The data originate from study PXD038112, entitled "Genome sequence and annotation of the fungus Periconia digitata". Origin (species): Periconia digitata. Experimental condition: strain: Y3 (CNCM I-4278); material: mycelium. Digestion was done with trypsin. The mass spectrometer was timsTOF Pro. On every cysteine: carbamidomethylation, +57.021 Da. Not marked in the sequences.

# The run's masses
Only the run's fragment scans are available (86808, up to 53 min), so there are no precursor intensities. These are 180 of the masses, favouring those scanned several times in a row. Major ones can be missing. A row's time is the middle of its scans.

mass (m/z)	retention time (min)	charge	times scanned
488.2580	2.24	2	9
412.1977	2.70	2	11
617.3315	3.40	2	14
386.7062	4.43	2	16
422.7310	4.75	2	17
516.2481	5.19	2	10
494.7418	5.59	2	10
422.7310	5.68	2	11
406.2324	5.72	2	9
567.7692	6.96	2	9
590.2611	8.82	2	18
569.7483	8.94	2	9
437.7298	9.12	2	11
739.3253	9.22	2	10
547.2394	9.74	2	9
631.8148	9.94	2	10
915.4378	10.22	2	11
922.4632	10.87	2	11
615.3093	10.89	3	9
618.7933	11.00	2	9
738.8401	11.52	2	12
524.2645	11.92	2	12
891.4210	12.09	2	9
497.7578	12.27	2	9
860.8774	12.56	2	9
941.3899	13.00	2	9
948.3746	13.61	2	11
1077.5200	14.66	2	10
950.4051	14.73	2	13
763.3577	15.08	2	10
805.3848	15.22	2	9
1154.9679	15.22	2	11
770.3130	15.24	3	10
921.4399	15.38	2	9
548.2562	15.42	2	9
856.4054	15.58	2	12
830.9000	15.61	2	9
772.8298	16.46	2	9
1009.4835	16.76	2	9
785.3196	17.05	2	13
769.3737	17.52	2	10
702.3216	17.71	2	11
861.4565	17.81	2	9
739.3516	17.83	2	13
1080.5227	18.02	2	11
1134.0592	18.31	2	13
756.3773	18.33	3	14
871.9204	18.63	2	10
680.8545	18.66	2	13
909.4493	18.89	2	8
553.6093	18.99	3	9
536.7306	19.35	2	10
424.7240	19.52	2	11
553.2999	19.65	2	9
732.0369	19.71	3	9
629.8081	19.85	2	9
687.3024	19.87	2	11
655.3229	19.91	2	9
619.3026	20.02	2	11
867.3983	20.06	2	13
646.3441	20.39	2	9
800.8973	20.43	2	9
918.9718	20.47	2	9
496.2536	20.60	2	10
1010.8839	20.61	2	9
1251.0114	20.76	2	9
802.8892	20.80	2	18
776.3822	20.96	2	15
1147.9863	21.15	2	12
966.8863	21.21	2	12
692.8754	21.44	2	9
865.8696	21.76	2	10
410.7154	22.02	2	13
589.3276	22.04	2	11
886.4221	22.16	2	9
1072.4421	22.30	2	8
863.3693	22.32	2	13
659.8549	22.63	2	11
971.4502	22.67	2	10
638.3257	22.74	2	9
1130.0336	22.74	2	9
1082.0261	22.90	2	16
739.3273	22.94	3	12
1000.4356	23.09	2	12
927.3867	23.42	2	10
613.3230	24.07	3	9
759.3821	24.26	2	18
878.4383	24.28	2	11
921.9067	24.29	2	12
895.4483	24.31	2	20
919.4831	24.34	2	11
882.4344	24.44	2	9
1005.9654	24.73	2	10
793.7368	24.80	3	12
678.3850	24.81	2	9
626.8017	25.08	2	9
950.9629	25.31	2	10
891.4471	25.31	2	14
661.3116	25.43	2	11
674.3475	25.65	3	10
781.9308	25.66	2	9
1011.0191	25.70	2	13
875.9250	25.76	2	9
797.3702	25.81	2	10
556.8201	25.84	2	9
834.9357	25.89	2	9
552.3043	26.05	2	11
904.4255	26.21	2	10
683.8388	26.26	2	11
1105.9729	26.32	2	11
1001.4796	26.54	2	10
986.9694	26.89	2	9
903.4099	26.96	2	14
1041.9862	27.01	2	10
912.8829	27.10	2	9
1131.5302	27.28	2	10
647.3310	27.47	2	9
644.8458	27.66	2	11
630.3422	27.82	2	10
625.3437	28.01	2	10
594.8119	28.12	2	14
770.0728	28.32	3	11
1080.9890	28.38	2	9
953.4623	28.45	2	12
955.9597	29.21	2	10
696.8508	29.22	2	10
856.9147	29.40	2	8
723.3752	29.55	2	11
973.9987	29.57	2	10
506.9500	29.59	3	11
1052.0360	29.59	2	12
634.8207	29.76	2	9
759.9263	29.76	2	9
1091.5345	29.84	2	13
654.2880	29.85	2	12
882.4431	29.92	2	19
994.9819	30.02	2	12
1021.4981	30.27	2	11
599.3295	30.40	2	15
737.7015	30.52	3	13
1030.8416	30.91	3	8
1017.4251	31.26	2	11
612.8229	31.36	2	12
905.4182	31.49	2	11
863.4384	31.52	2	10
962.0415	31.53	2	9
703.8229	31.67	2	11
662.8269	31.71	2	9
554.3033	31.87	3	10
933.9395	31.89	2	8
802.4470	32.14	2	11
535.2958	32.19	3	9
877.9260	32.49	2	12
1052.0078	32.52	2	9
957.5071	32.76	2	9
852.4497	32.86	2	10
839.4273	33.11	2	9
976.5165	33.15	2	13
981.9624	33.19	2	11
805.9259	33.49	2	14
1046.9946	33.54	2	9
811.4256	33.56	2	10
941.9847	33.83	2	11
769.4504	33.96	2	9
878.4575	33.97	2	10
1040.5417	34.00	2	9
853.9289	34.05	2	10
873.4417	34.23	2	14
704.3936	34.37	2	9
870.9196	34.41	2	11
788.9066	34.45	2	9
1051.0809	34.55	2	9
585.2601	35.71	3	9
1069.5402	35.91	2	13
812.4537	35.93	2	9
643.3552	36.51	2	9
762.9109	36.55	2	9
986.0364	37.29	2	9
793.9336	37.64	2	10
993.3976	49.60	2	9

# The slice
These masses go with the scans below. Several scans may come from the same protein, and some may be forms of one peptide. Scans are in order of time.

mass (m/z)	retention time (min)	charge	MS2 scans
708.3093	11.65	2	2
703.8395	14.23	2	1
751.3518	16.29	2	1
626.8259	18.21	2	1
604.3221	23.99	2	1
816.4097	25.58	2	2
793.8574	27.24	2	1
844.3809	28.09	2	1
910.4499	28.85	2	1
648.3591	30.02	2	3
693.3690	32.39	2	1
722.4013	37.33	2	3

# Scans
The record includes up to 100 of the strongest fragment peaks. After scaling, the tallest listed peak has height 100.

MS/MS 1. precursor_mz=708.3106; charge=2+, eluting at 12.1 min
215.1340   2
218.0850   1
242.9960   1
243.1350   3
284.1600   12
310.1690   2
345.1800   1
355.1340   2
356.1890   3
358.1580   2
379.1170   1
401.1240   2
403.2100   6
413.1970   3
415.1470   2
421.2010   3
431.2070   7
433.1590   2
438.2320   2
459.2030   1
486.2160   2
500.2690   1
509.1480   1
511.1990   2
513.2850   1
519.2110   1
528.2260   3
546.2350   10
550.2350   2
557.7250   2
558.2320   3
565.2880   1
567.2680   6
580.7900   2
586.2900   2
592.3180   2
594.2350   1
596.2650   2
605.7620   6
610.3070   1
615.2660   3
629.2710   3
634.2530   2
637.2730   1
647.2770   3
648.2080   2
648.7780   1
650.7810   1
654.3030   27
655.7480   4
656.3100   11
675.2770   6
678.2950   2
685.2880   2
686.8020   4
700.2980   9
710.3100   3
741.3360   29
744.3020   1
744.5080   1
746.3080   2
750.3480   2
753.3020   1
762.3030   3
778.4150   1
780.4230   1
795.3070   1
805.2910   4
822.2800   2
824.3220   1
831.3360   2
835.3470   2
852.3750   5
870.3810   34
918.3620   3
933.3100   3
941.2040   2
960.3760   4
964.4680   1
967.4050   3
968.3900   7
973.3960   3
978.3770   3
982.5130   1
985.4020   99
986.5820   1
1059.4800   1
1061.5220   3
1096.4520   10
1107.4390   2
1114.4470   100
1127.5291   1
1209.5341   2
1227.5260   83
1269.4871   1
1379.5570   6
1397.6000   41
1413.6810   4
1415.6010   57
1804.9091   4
Fragment annotation: 310.1690 is y2 | 438.2320 is y3 | 567.2680 is y4 | 654.3030 is y5 | 741.3360 is y6 | 870.3810 is y7 | 985.4020 is y8 | 1114.4470 is y9 | 557.7250 is y9^2 | 1227.5260 is y10 | 431.2070 is b4 | 546.2350 is b5 | 675.2770 is b6 | 762.3030 is b7 | 978.3770 is b9 | 1269.4871 is b11 | 421.2010 is y3-NH3 | 550.2350 is y4-NH3 | 637.2730 is y5-NH3 | 852.3750 is y7-H2O | 967.4050 is y8-H2O | 968.3900 is y8-NH3 | 1096.4520 is y9-H2O | 1209.5341 is y10-H2O | 605.7620 is y10-NH3^2 | 284.1600 is b3-H2O | 413.1970 is b4-H2O | 528.2260 is b5-H2O | 744.3020 is b7-H2O | 831.3360 is b8-H2O | 960.3760 is b9-H2O | 1415.6010 is precursor | 358.1580 is internal LED | 459.2030 is internal TLED
Peptide call: STLEDESSEQYK
P(correct): 99%
Source protein: cysteine--tRNA ligase (PDIGIT_LOCUS7730, A0A9W4UED8)

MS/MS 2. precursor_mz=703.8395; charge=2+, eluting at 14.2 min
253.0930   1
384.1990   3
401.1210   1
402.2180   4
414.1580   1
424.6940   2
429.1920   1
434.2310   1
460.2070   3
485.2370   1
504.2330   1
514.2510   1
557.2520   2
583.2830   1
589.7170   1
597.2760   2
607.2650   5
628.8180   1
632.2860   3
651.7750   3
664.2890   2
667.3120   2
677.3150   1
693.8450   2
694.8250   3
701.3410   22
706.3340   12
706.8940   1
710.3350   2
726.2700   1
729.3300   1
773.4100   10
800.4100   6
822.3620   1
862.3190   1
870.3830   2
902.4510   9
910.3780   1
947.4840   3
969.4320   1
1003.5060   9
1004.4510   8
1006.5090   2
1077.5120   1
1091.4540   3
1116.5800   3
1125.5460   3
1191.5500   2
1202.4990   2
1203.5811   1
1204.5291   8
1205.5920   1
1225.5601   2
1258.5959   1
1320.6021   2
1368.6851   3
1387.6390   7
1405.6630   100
Fragment annotation: 701.3410 is y7 | 800.4100 is y8 | 947.4840 is y9 | 1191.5500 is y11 | 460.2070 is b4 | 607.2650 is b5 | 706.3340 is b6 | 694.8250 is precursor-H2O^2
Peptide call: SKDEFVPSDPTGK
P(correct): 90%
Source protein: cysteine--tRNA ligase (PDIGIT_LOCUS7730, A0A9W4UED8)

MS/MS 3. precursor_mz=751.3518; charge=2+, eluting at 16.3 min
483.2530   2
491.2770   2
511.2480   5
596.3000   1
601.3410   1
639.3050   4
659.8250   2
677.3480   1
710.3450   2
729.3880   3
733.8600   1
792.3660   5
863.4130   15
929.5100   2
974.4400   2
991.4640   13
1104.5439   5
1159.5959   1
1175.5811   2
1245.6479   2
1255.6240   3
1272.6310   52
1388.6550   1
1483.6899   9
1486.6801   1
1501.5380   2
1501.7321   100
Fragment annotation: 491.2770 is y5 | 677.3480 is y7 | 792.3660 is y8 | 863.4130 is y9 | 991.4640 is y10 | 1104.5439 is y11 | 1175.5811 is y12 | 1272.6310 is y13 | 511.2480 is b5 | 639.3050 is b6 | 710.3450 is b7 | 974.4400 is y10-NH3 | 1255.6240 is y13-NH3 | 483.2530 is a5 | 596.3000 is internal PALQAD
Peptide call: NDPALQADGEGSLSK
P(correct): 99%
Source protein: cysteine--tRNA ligase (PDIGIT_LOCUS7730, A0A9W4UED8)

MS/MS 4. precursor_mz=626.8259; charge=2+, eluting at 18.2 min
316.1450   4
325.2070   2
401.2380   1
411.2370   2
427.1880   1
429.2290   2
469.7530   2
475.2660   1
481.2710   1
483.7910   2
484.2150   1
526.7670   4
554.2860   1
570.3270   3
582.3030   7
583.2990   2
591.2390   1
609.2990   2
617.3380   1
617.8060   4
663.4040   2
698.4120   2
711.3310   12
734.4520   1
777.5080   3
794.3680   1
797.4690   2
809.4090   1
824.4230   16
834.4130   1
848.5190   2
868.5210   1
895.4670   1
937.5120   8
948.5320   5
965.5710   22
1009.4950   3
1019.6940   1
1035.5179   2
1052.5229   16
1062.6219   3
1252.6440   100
Fragment annotation: 582.3030 is y5 | 711.3310 is y6 | 824.4230 is y7 | 937.5120 is y8 | 1052.5229 is y9 | 526.7670 is y9^2 | 583.2990 is y10^2 | 316.1450 is b3 | 429.2290 is b4 | 895.4670 is b8 | 1009.4950 is b9 | 1035.5179 is y9-NH3 | 401.2380 is a4 | 1252.6440 is precursor
Peptide call: SLDILEHSNPK
P(correct): 99%
Source protein: cysteine--tRNA ligase (PDIGIT_LOCUS7730, A0A9W4UED8)

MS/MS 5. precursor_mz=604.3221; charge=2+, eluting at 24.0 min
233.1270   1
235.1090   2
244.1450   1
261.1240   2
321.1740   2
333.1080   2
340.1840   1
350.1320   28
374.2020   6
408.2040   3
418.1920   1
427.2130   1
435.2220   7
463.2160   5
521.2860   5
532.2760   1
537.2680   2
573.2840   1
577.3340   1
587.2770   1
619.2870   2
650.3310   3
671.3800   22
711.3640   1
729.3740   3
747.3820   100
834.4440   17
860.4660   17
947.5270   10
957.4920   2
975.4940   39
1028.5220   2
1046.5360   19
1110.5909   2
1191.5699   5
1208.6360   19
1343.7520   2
Fragment annotation: 671.3800 is y6 | 834.4440 is y7 | 947.5270 is y8 | 1110.5909 is y9 | 261.1240 is b2 | 374.2020 is b3 | 537.2680 is b4 | 233.1270 is a2
Peptide call: PYIYPASQLR
P(correct): 80%
Source protein: cysteine--tRNA ligase (PDIGIT_LOCUS7730, A0A9W4UED8), if the peptide is right

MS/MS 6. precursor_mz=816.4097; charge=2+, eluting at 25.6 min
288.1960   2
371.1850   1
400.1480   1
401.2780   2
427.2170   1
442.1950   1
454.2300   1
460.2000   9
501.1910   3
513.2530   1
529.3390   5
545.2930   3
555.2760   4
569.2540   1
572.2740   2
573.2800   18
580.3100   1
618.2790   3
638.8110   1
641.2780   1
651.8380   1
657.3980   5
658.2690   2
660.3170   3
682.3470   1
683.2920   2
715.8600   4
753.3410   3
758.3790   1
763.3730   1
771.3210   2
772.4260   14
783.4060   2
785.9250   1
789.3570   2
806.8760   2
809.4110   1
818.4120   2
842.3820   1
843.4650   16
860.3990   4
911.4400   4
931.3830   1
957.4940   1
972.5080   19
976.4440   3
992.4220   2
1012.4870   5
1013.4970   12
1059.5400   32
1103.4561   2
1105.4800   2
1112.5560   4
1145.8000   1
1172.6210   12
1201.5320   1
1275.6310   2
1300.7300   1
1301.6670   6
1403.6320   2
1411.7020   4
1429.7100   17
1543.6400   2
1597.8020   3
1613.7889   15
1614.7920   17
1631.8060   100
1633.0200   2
Fragment annotation: 288.1960 is y2 | 401.2780 is y3 | 529.3390 is y4 | 657.3980 is y5 | 772.4260 is y6 | 843.4650 is y7 | 972.5080 is y8 | 1059.5400 is y9 | 1172.6210 is y10 | 1301.6670 is y11 | 1429.7100 is y12 | 460.2000 is b4 | 573.2800 is b5 | 660.3170 is b6 | 789.3570 is b7 | 860.3990 is b8 | 1411.7020 is y12-H2O | 442.1950 is b4-H2O | 555.2760 is b5-H2O | 842.3820 is b8-H2O | 545.2930 is a5 | 1631.8060 is precursor
Peptide call: TTQELSEADQQLLR
P(correct): 99%
Source protein: cysteine--tRNA ligase (PDIGIT_LOCUS7730, A0A9W4UED8)

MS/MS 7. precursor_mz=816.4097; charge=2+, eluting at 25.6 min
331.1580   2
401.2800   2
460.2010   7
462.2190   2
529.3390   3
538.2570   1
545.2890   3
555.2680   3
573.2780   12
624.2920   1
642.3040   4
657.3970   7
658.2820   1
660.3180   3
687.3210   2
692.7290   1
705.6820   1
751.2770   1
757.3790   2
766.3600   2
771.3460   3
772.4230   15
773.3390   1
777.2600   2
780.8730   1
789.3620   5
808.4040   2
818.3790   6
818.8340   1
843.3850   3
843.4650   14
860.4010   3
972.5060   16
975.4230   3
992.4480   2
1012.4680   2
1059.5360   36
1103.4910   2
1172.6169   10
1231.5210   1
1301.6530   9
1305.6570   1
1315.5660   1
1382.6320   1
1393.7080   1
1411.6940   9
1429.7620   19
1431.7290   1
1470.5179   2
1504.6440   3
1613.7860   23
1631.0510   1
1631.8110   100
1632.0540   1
The same precursor as scan 6 and at about the same time. The peaks in common include that scan's y4, y5, y6, y7, y8, y9, y10 and y11.
Fragment annotation: 401.2800 is y3 | 529.3390 is y4 | 657.3970 is y5 | 772.4230 is y6 | 843.4650 is y7 | 972.5060 is y8 | 1059.5360 is y9 | 1172.6169 is y10 | 1301.6530 is y11 | 331.1580 is b3 | 460.2010 is b4 | 573.2780 is b5 | 660.3180 is b6 | 789.3620 is b7 | 860.4010 is b8 | 975.4230 is b9 | 1103.4910 is b10 | 1231.5210 is b11 | 1411.6940 is y12-H2O | 757.3790 is y13-NH3^2 | 555.2680 is b5-H2O | 642.3040 is b6-H2O | 771.3460 is b7-H2O | 843.3850 is b8-NH3 | 545.2890 is a5 | 1631.8110 is precursor
Peptide call: TTQELSEADQQLLR
P(correct): 99%
Source protein: cysteine--tRNA ligase (PDIGIT_LOCUS7730, A0A9W4UED8)

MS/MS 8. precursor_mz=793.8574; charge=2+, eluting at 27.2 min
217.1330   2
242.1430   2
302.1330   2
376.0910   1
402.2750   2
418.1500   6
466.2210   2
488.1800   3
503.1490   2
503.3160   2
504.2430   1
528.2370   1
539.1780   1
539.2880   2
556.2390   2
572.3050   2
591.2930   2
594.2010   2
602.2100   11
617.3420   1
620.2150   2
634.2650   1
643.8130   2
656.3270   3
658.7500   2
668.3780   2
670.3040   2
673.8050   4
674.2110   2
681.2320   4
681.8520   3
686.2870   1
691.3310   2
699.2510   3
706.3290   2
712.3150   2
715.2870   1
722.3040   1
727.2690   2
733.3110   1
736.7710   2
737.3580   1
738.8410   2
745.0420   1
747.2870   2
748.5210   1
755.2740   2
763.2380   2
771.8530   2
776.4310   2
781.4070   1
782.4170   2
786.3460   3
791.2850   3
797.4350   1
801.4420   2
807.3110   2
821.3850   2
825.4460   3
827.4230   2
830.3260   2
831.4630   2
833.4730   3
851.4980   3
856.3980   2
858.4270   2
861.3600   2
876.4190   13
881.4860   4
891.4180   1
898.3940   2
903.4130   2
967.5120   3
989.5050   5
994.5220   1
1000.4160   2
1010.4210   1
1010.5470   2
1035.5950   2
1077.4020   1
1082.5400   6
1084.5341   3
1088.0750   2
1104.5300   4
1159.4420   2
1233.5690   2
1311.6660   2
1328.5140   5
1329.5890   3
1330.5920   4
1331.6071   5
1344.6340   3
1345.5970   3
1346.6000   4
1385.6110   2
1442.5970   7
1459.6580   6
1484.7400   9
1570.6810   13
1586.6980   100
Fragment annotation: 402.2750 is y4 | 503.3160 is y5 | 781.4070 is y7 | 967.5120 is y9 | 1082.5400 is y10 | 1329.5890 is y12 | 418.1500 is b3 | 620.2150 is b5 | 602.2100 is b5-H2O | 1330.5920 is y12 13C
Peptide call: WACSDSVDYTAIAK
P(correct): 80%
Source protein: cysteine--tRNA ligase (PDIGIT_LOCUS7730, A0A9W4UED8), if the peptide is right

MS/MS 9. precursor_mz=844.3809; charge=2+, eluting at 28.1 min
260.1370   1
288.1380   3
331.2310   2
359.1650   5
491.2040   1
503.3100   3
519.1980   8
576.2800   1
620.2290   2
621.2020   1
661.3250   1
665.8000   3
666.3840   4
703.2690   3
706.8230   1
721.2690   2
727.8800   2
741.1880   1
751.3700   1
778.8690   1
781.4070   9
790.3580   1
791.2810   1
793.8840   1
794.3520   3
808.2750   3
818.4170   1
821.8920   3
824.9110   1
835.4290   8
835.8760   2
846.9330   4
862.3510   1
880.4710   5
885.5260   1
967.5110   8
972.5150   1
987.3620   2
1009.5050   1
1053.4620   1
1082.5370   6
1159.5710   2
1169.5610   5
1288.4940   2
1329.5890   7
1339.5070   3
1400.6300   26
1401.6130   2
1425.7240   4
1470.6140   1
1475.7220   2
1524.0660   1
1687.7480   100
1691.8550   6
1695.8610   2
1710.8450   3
Fragment annotation: 331.2310 is y3 | 503.3100 is y5 | 666.3840 is y6 | 781.4070 is y7 | 880.4710 is y8 | 967.5110 is y9 | 1082.5370 is y10 | 1169.5610 is y11 | 1329.5890 is y12 | 1400.6300 is y13 | 288.1380 is b2 | 359.1650 is b3 | 519.1980 is b4 | 721.2690 is b6 | 1470.6140 is b13 | 576.2800 is y11-H2O^2 | 1339.5070 is b12-H2O | 260.1370 is a2 | 491.2040 is a4 | 835.8760 is precursor-NH3^2 | 1687.7480 is precursor
Peptide call: TWACSDSVDYTAIAK
P(correct): 99%
Source protein: cysteine--tRNA ligase (PDIGIT_LOCUS7730, A0A9W4UED8)

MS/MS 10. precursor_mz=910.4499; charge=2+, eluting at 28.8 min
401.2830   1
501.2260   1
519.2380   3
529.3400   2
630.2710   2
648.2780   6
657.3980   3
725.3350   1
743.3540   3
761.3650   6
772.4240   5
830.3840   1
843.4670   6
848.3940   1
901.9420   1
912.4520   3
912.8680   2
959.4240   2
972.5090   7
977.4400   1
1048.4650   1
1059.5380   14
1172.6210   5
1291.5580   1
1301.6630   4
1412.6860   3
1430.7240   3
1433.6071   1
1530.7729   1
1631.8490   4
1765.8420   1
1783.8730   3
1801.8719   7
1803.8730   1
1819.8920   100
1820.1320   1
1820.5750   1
Against scan 6, the neutral mass is about 188.08 Da heavier. Shared peaks include scan 6's y4, y5, y6, y7, y8, y9, y10 and y11. Moved by the same mass: scan 6's b4 to 648.2780 (b6 here), b5 to 761.3650 (b7 here), b6 to 848.3940 (b8 here), b7 to 977.4400 (b9 here), b8 to 1048.4650 (b10 here).
Fragment annotation: 401.2830 is y3 | 529.3400 is y4 | 657.3980 is y5 | 772.4240 is y6 | 843.4670 is y7 | 972.5090 is y8 | 1059.5380 is y9 | 1172.6210 is y10 | 1301.6630 is y11 | 1530.7729 is y13 | 519.2380 is b5 | 648.2780 is b6 | 761.3650 is b7 | 848.3940 is b8 | 977.4400 is b9 | 1048.4650 is b10 | 1291.5580 is b12 | 1412.6860 is y12-NH3 | 501.2260 is b5-H2O | 630.2710 is b6-H2O | 743.3540 is b7-H2O | 830.3840 is b8-H2O | 959.4240 is b9-H2O | 901.9420 is precursor-NH3^2 | 1819.8920 is precursor
Peptide call: TSTTQELSEADQQLLR
P(correct): 99%
Source protein: cysteine--tRNA ligase (PDIGIT_LOCUS7730, A0A9W4UED8)

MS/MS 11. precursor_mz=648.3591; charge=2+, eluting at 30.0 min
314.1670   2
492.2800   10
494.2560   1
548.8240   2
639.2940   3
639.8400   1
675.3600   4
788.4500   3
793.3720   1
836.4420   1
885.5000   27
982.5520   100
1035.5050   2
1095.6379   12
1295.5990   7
Fragment annotation: 675.3600 is y7 | 788.4500 is y8 | 885.5000 is y9 | 982.5520 is y10 | 1095.6379 is y11 | 314.1670 is b3 | 639.8400 is precursor-NH3^2 | 494.2560 is internal PPLAD
Peptide call: AELPPLADAVTAK
P(correct): 90%
Source protein: cysteine--tRNA ligase (PDIGIT_LOCUS7730, A0A9W4UED8)

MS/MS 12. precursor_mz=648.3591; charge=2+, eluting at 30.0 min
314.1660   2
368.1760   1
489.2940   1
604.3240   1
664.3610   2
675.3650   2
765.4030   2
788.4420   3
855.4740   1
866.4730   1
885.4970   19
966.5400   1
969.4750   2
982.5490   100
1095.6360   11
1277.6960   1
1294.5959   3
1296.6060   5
The same precursor as scan 11 and at about the same time. Shared peaks include scan 11's b3, y7, y8, y9, y10 and y11.
Fragment annotation: 489.2940 is y5 | 604.3240 is y6 | 675.3650 is y7 | 788.4420 is y8 | 885.4970 is y9 | 982.5490 is y10 | 1095.6360 is y11 | 314.1660 is b3
Peptide call: AELPPLADAVTAK
P(correct): 99%
Source protein: cysteine--tRNA ligase (PDIGIT_LOCUS7730, A0A9W4UED8)

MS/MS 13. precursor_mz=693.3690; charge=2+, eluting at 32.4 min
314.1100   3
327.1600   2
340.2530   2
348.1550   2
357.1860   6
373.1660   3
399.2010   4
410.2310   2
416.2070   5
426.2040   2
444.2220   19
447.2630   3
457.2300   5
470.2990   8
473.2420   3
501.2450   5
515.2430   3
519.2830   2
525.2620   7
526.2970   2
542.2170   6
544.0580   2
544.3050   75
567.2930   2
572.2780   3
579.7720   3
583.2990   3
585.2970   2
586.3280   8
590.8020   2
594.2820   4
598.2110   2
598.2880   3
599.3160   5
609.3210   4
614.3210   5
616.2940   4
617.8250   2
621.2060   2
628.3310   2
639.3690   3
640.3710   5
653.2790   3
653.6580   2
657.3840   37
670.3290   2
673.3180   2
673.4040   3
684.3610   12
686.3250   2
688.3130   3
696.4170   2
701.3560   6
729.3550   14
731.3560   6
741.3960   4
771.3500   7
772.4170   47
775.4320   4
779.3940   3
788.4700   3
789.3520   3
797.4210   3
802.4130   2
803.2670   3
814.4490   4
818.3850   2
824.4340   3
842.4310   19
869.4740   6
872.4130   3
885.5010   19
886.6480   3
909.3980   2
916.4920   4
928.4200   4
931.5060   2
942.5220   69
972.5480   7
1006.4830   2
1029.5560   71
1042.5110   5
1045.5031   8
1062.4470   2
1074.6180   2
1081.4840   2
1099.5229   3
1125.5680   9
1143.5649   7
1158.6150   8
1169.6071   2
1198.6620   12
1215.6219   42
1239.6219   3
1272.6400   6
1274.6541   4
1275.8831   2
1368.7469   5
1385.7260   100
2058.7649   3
Fragment annotation: 447.2630 is y4 | 544.3050 is y5 | 657.3840 is y6 | 772.4170 is y7 | 885.5010 is y8 | 942.5220 is y9 | 1029.5560 is y10 | 1215.6219 is y11 | 1272.6400 is y12 | 357.1860 is b3 | 444.2220 is b4 | 501.2450 is b5 | 614.3210 is b6 | 729.3550 is b7 | 842.4310 is b8 | 1239.6219 is b12 | 526.2970 is y5-H2O | 639.3690 is y6-H2O | 640.3710 is y6-NH3 | 599.3160 is y11-H2O^2 | 628.3310 is y12-NH3^2 | 426.2040 is b4-H2O | 824.4340 is b8-H2O | 586.3280 is a6 | 701.3560 is a7 | 684.3610 is precursor-H2O^2 | 1385.7260 is precursor
Peptide call: IGWSGLDIPTQAK
P(correct): 99%
Source protein: cysteine--tRNA ligase (PDIGIT_LOCUS7730, A0A9W4UED8)

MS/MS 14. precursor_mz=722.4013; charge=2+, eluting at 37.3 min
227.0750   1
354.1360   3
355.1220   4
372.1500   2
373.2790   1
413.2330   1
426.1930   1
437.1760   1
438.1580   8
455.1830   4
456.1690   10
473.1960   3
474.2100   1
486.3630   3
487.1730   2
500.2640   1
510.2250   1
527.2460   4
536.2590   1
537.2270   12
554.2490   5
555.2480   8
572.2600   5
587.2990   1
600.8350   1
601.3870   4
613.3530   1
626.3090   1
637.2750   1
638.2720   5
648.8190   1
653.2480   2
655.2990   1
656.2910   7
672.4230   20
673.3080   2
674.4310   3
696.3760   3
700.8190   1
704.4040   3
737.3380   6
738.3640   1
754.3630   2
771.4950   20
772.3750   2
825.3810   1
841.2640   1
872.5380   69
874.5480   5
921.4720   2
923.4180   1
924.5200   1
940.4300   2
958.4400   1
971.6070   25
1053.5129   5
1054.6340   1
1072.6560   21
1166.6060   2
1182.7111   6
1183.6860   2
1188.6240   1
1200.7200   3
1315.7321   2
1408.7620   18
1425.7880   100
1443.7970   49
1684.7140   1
Fragment annotation: 373.2790 is y3 | 486.3630 is y4 | 601.3870 is y5 | 672.4230 is y6 | 771.4950 is y7 | 872.5380 is y8 | 971.6070 is y9 | 1072.6560 is y10 | 1200.7200 is y11 | 1315.7321 is y12 | 372.1500 is b3 | 473.1960 is b4 | 572.2600 is b5 | 673.3080 is b6 | 772.3750 is b7 | 958.4400 is b9 | 1054.6340 is y10-H2O | 1182.7111 is y11-H2O | 1183.6860 is y11-NH3 | 354.1360 is b3-H2O | 355.1220 is b3-NH3 | 455.1830 is b4-H2O | 456.1690 is b4-NH3 | 554.2490 is b5-H2O | 655.2990 is b6-H2O | 656.2910 is b6-NH3 | 754.3630 is b7-H2O | 940.4300 is b9-H2O | 1053.5129 is b10-H2O | 1166.6060 is b11-H2O | 1443.7970 is precursor | 413.2330 is internal ADLL
Peptide call: QDQTVTVADLLLK
P(correct): 99%
Source protein: cysteine--tRNA ligase (PDIGIT_LOCUS7730, A0A9W4UED8)

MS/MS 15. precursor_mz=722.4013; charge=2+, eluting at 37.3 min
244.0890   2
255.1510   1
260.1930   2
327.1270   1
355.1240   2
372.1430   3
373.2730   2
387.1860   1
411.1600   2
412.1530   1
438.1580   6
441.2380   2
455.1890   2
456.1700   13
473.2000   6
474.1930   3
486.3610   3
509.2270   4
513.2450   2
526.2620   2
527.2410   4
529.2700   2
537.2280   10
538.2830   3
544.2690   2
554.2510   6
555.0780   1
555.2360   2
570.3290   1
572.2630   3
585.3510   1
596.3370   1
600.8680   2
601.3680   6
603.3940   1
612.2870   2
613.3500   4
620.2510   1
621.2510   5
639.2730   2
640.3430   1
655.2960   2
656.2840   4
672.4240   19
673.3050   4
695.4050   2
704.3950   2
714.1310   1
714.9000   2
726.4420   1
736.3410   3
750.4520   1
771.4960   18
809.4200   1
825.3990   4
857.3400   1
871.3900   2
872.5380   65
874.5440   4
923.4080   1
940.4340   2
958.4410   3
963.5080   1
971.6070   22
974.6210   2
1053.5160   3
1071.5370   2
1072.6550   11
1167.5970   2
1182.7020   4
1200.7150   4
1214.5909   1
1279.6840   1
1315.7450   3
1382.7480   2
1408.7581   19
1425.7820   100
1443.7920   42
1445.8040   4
Same precursor as scan 14 and at about the same time. The peaks in common include that scan's y4, y6, y7, y8, y9, y10, y11 and y12.
Fragment annotation: 260.1930 is y2 | 373.2730 is y3 | 486.3610 is y4 | 672.4240 is y6 | 771.4960 is y7 | 872.5380 is y8 | 971.6070 is y9 | 1072.6550 is y10 | 1200.7150 is y11 | 600.8680 is y11^2 | 1315.7450 is y12 | 244.0890 is b2 | 372.1430 is b3 | 473.2000 is b4 | 572.2630 is b5 | 673.3050 is b6 | 958.4410 is b9 | 1071.5370 is b10 | 1182.7020 is y11-H2O | 355.1240 is b3-NH3 | 455.1890 is b4-H2O | 456.1700 is b4-NH3 | 554.2510 is b5-H2O | 555.2360 is b5-NH3 | 655.2960 is b6-H2O | 656.2840 is b6-NH3 | 825.3990 is b8-H2O | 940.4340 is b9-H2O | 1053.5160 is b10-H2O | 1167.5970 is b11-NH3 | 1279.6840 is b12-H2O | 544.2690 is a5 | 1443.7920 is precursor | 387.1860 is internal TVAD
Peptide call: QDQTVTVADLLLK
P(correct): 99%
Source protein: cysteine--tRNA ligase (PDIGIT_LOCUS7730, A0A9W4UED8)

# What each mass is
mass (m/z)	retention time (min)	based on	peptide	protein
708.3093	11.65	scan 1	STLEDESSEQYK	cysteine--tRNA ligase (A0A9W4UED8)
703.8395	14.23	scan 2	SKDEFVPSDPTGK	cysteine--tRNA ligase (A0A9W4UED8)
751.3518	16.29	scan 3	NDPALQADGEGSLSK	cysteine--tRNA ligase (A0A9W4UED8)
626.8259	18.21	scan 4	SLDILEHSNPK	cysteine--tRNA ligase (A0A9W4UED8)
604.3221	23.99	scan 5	PYIYPASQLR (uncertain)	cysteine--tRNA ligase (A0A9W4UED8), if the peptide is right
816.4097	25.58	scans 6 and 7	TTQELSEADQQLLR	cysteine--tRNA ligase (A0A9W4UED8)
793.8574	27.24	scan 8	WACSDSVDYTAIAK (uncertain)	cysteine--tRNA ligase (A0A9W4UED8), if the peptide is right
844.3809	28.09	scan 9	TWACSDSVDYTAIAK	cysteine--tRNA ligase (A0A9W4UED8)
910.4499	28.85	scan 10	TSTTQELSEADQQLLR	cysteine--tRNA ligase (A0A9W4UED8)
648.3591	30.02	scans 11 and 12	AELPPLADAVTAK	cysteine--tRNA ligase (A0A9W4UED8)
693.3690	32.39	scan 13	IGWSGLDIPTQAK	cysteine--tRNA ligase (A0A9W4UED8)
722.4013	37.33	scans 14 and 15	QDQTVTVADLLLK	cysteine--tRNA ligase (A0A9W4UED8)

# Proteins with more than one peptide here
- Scans 1, 2, 3, 4, 6, 7, 9, 10, 11, 12, 13, 14 and 15: 10 peptides of cysteine--tRNA ligase (PDIGIT_LOCUS7730, A0A9W4UED8). These scans cover residues 65-77, 199-224, 354-368, 531-557, 629-641, 656-670 and 680-691 of its 845 residues. Scans 5 and 8 may belong here too.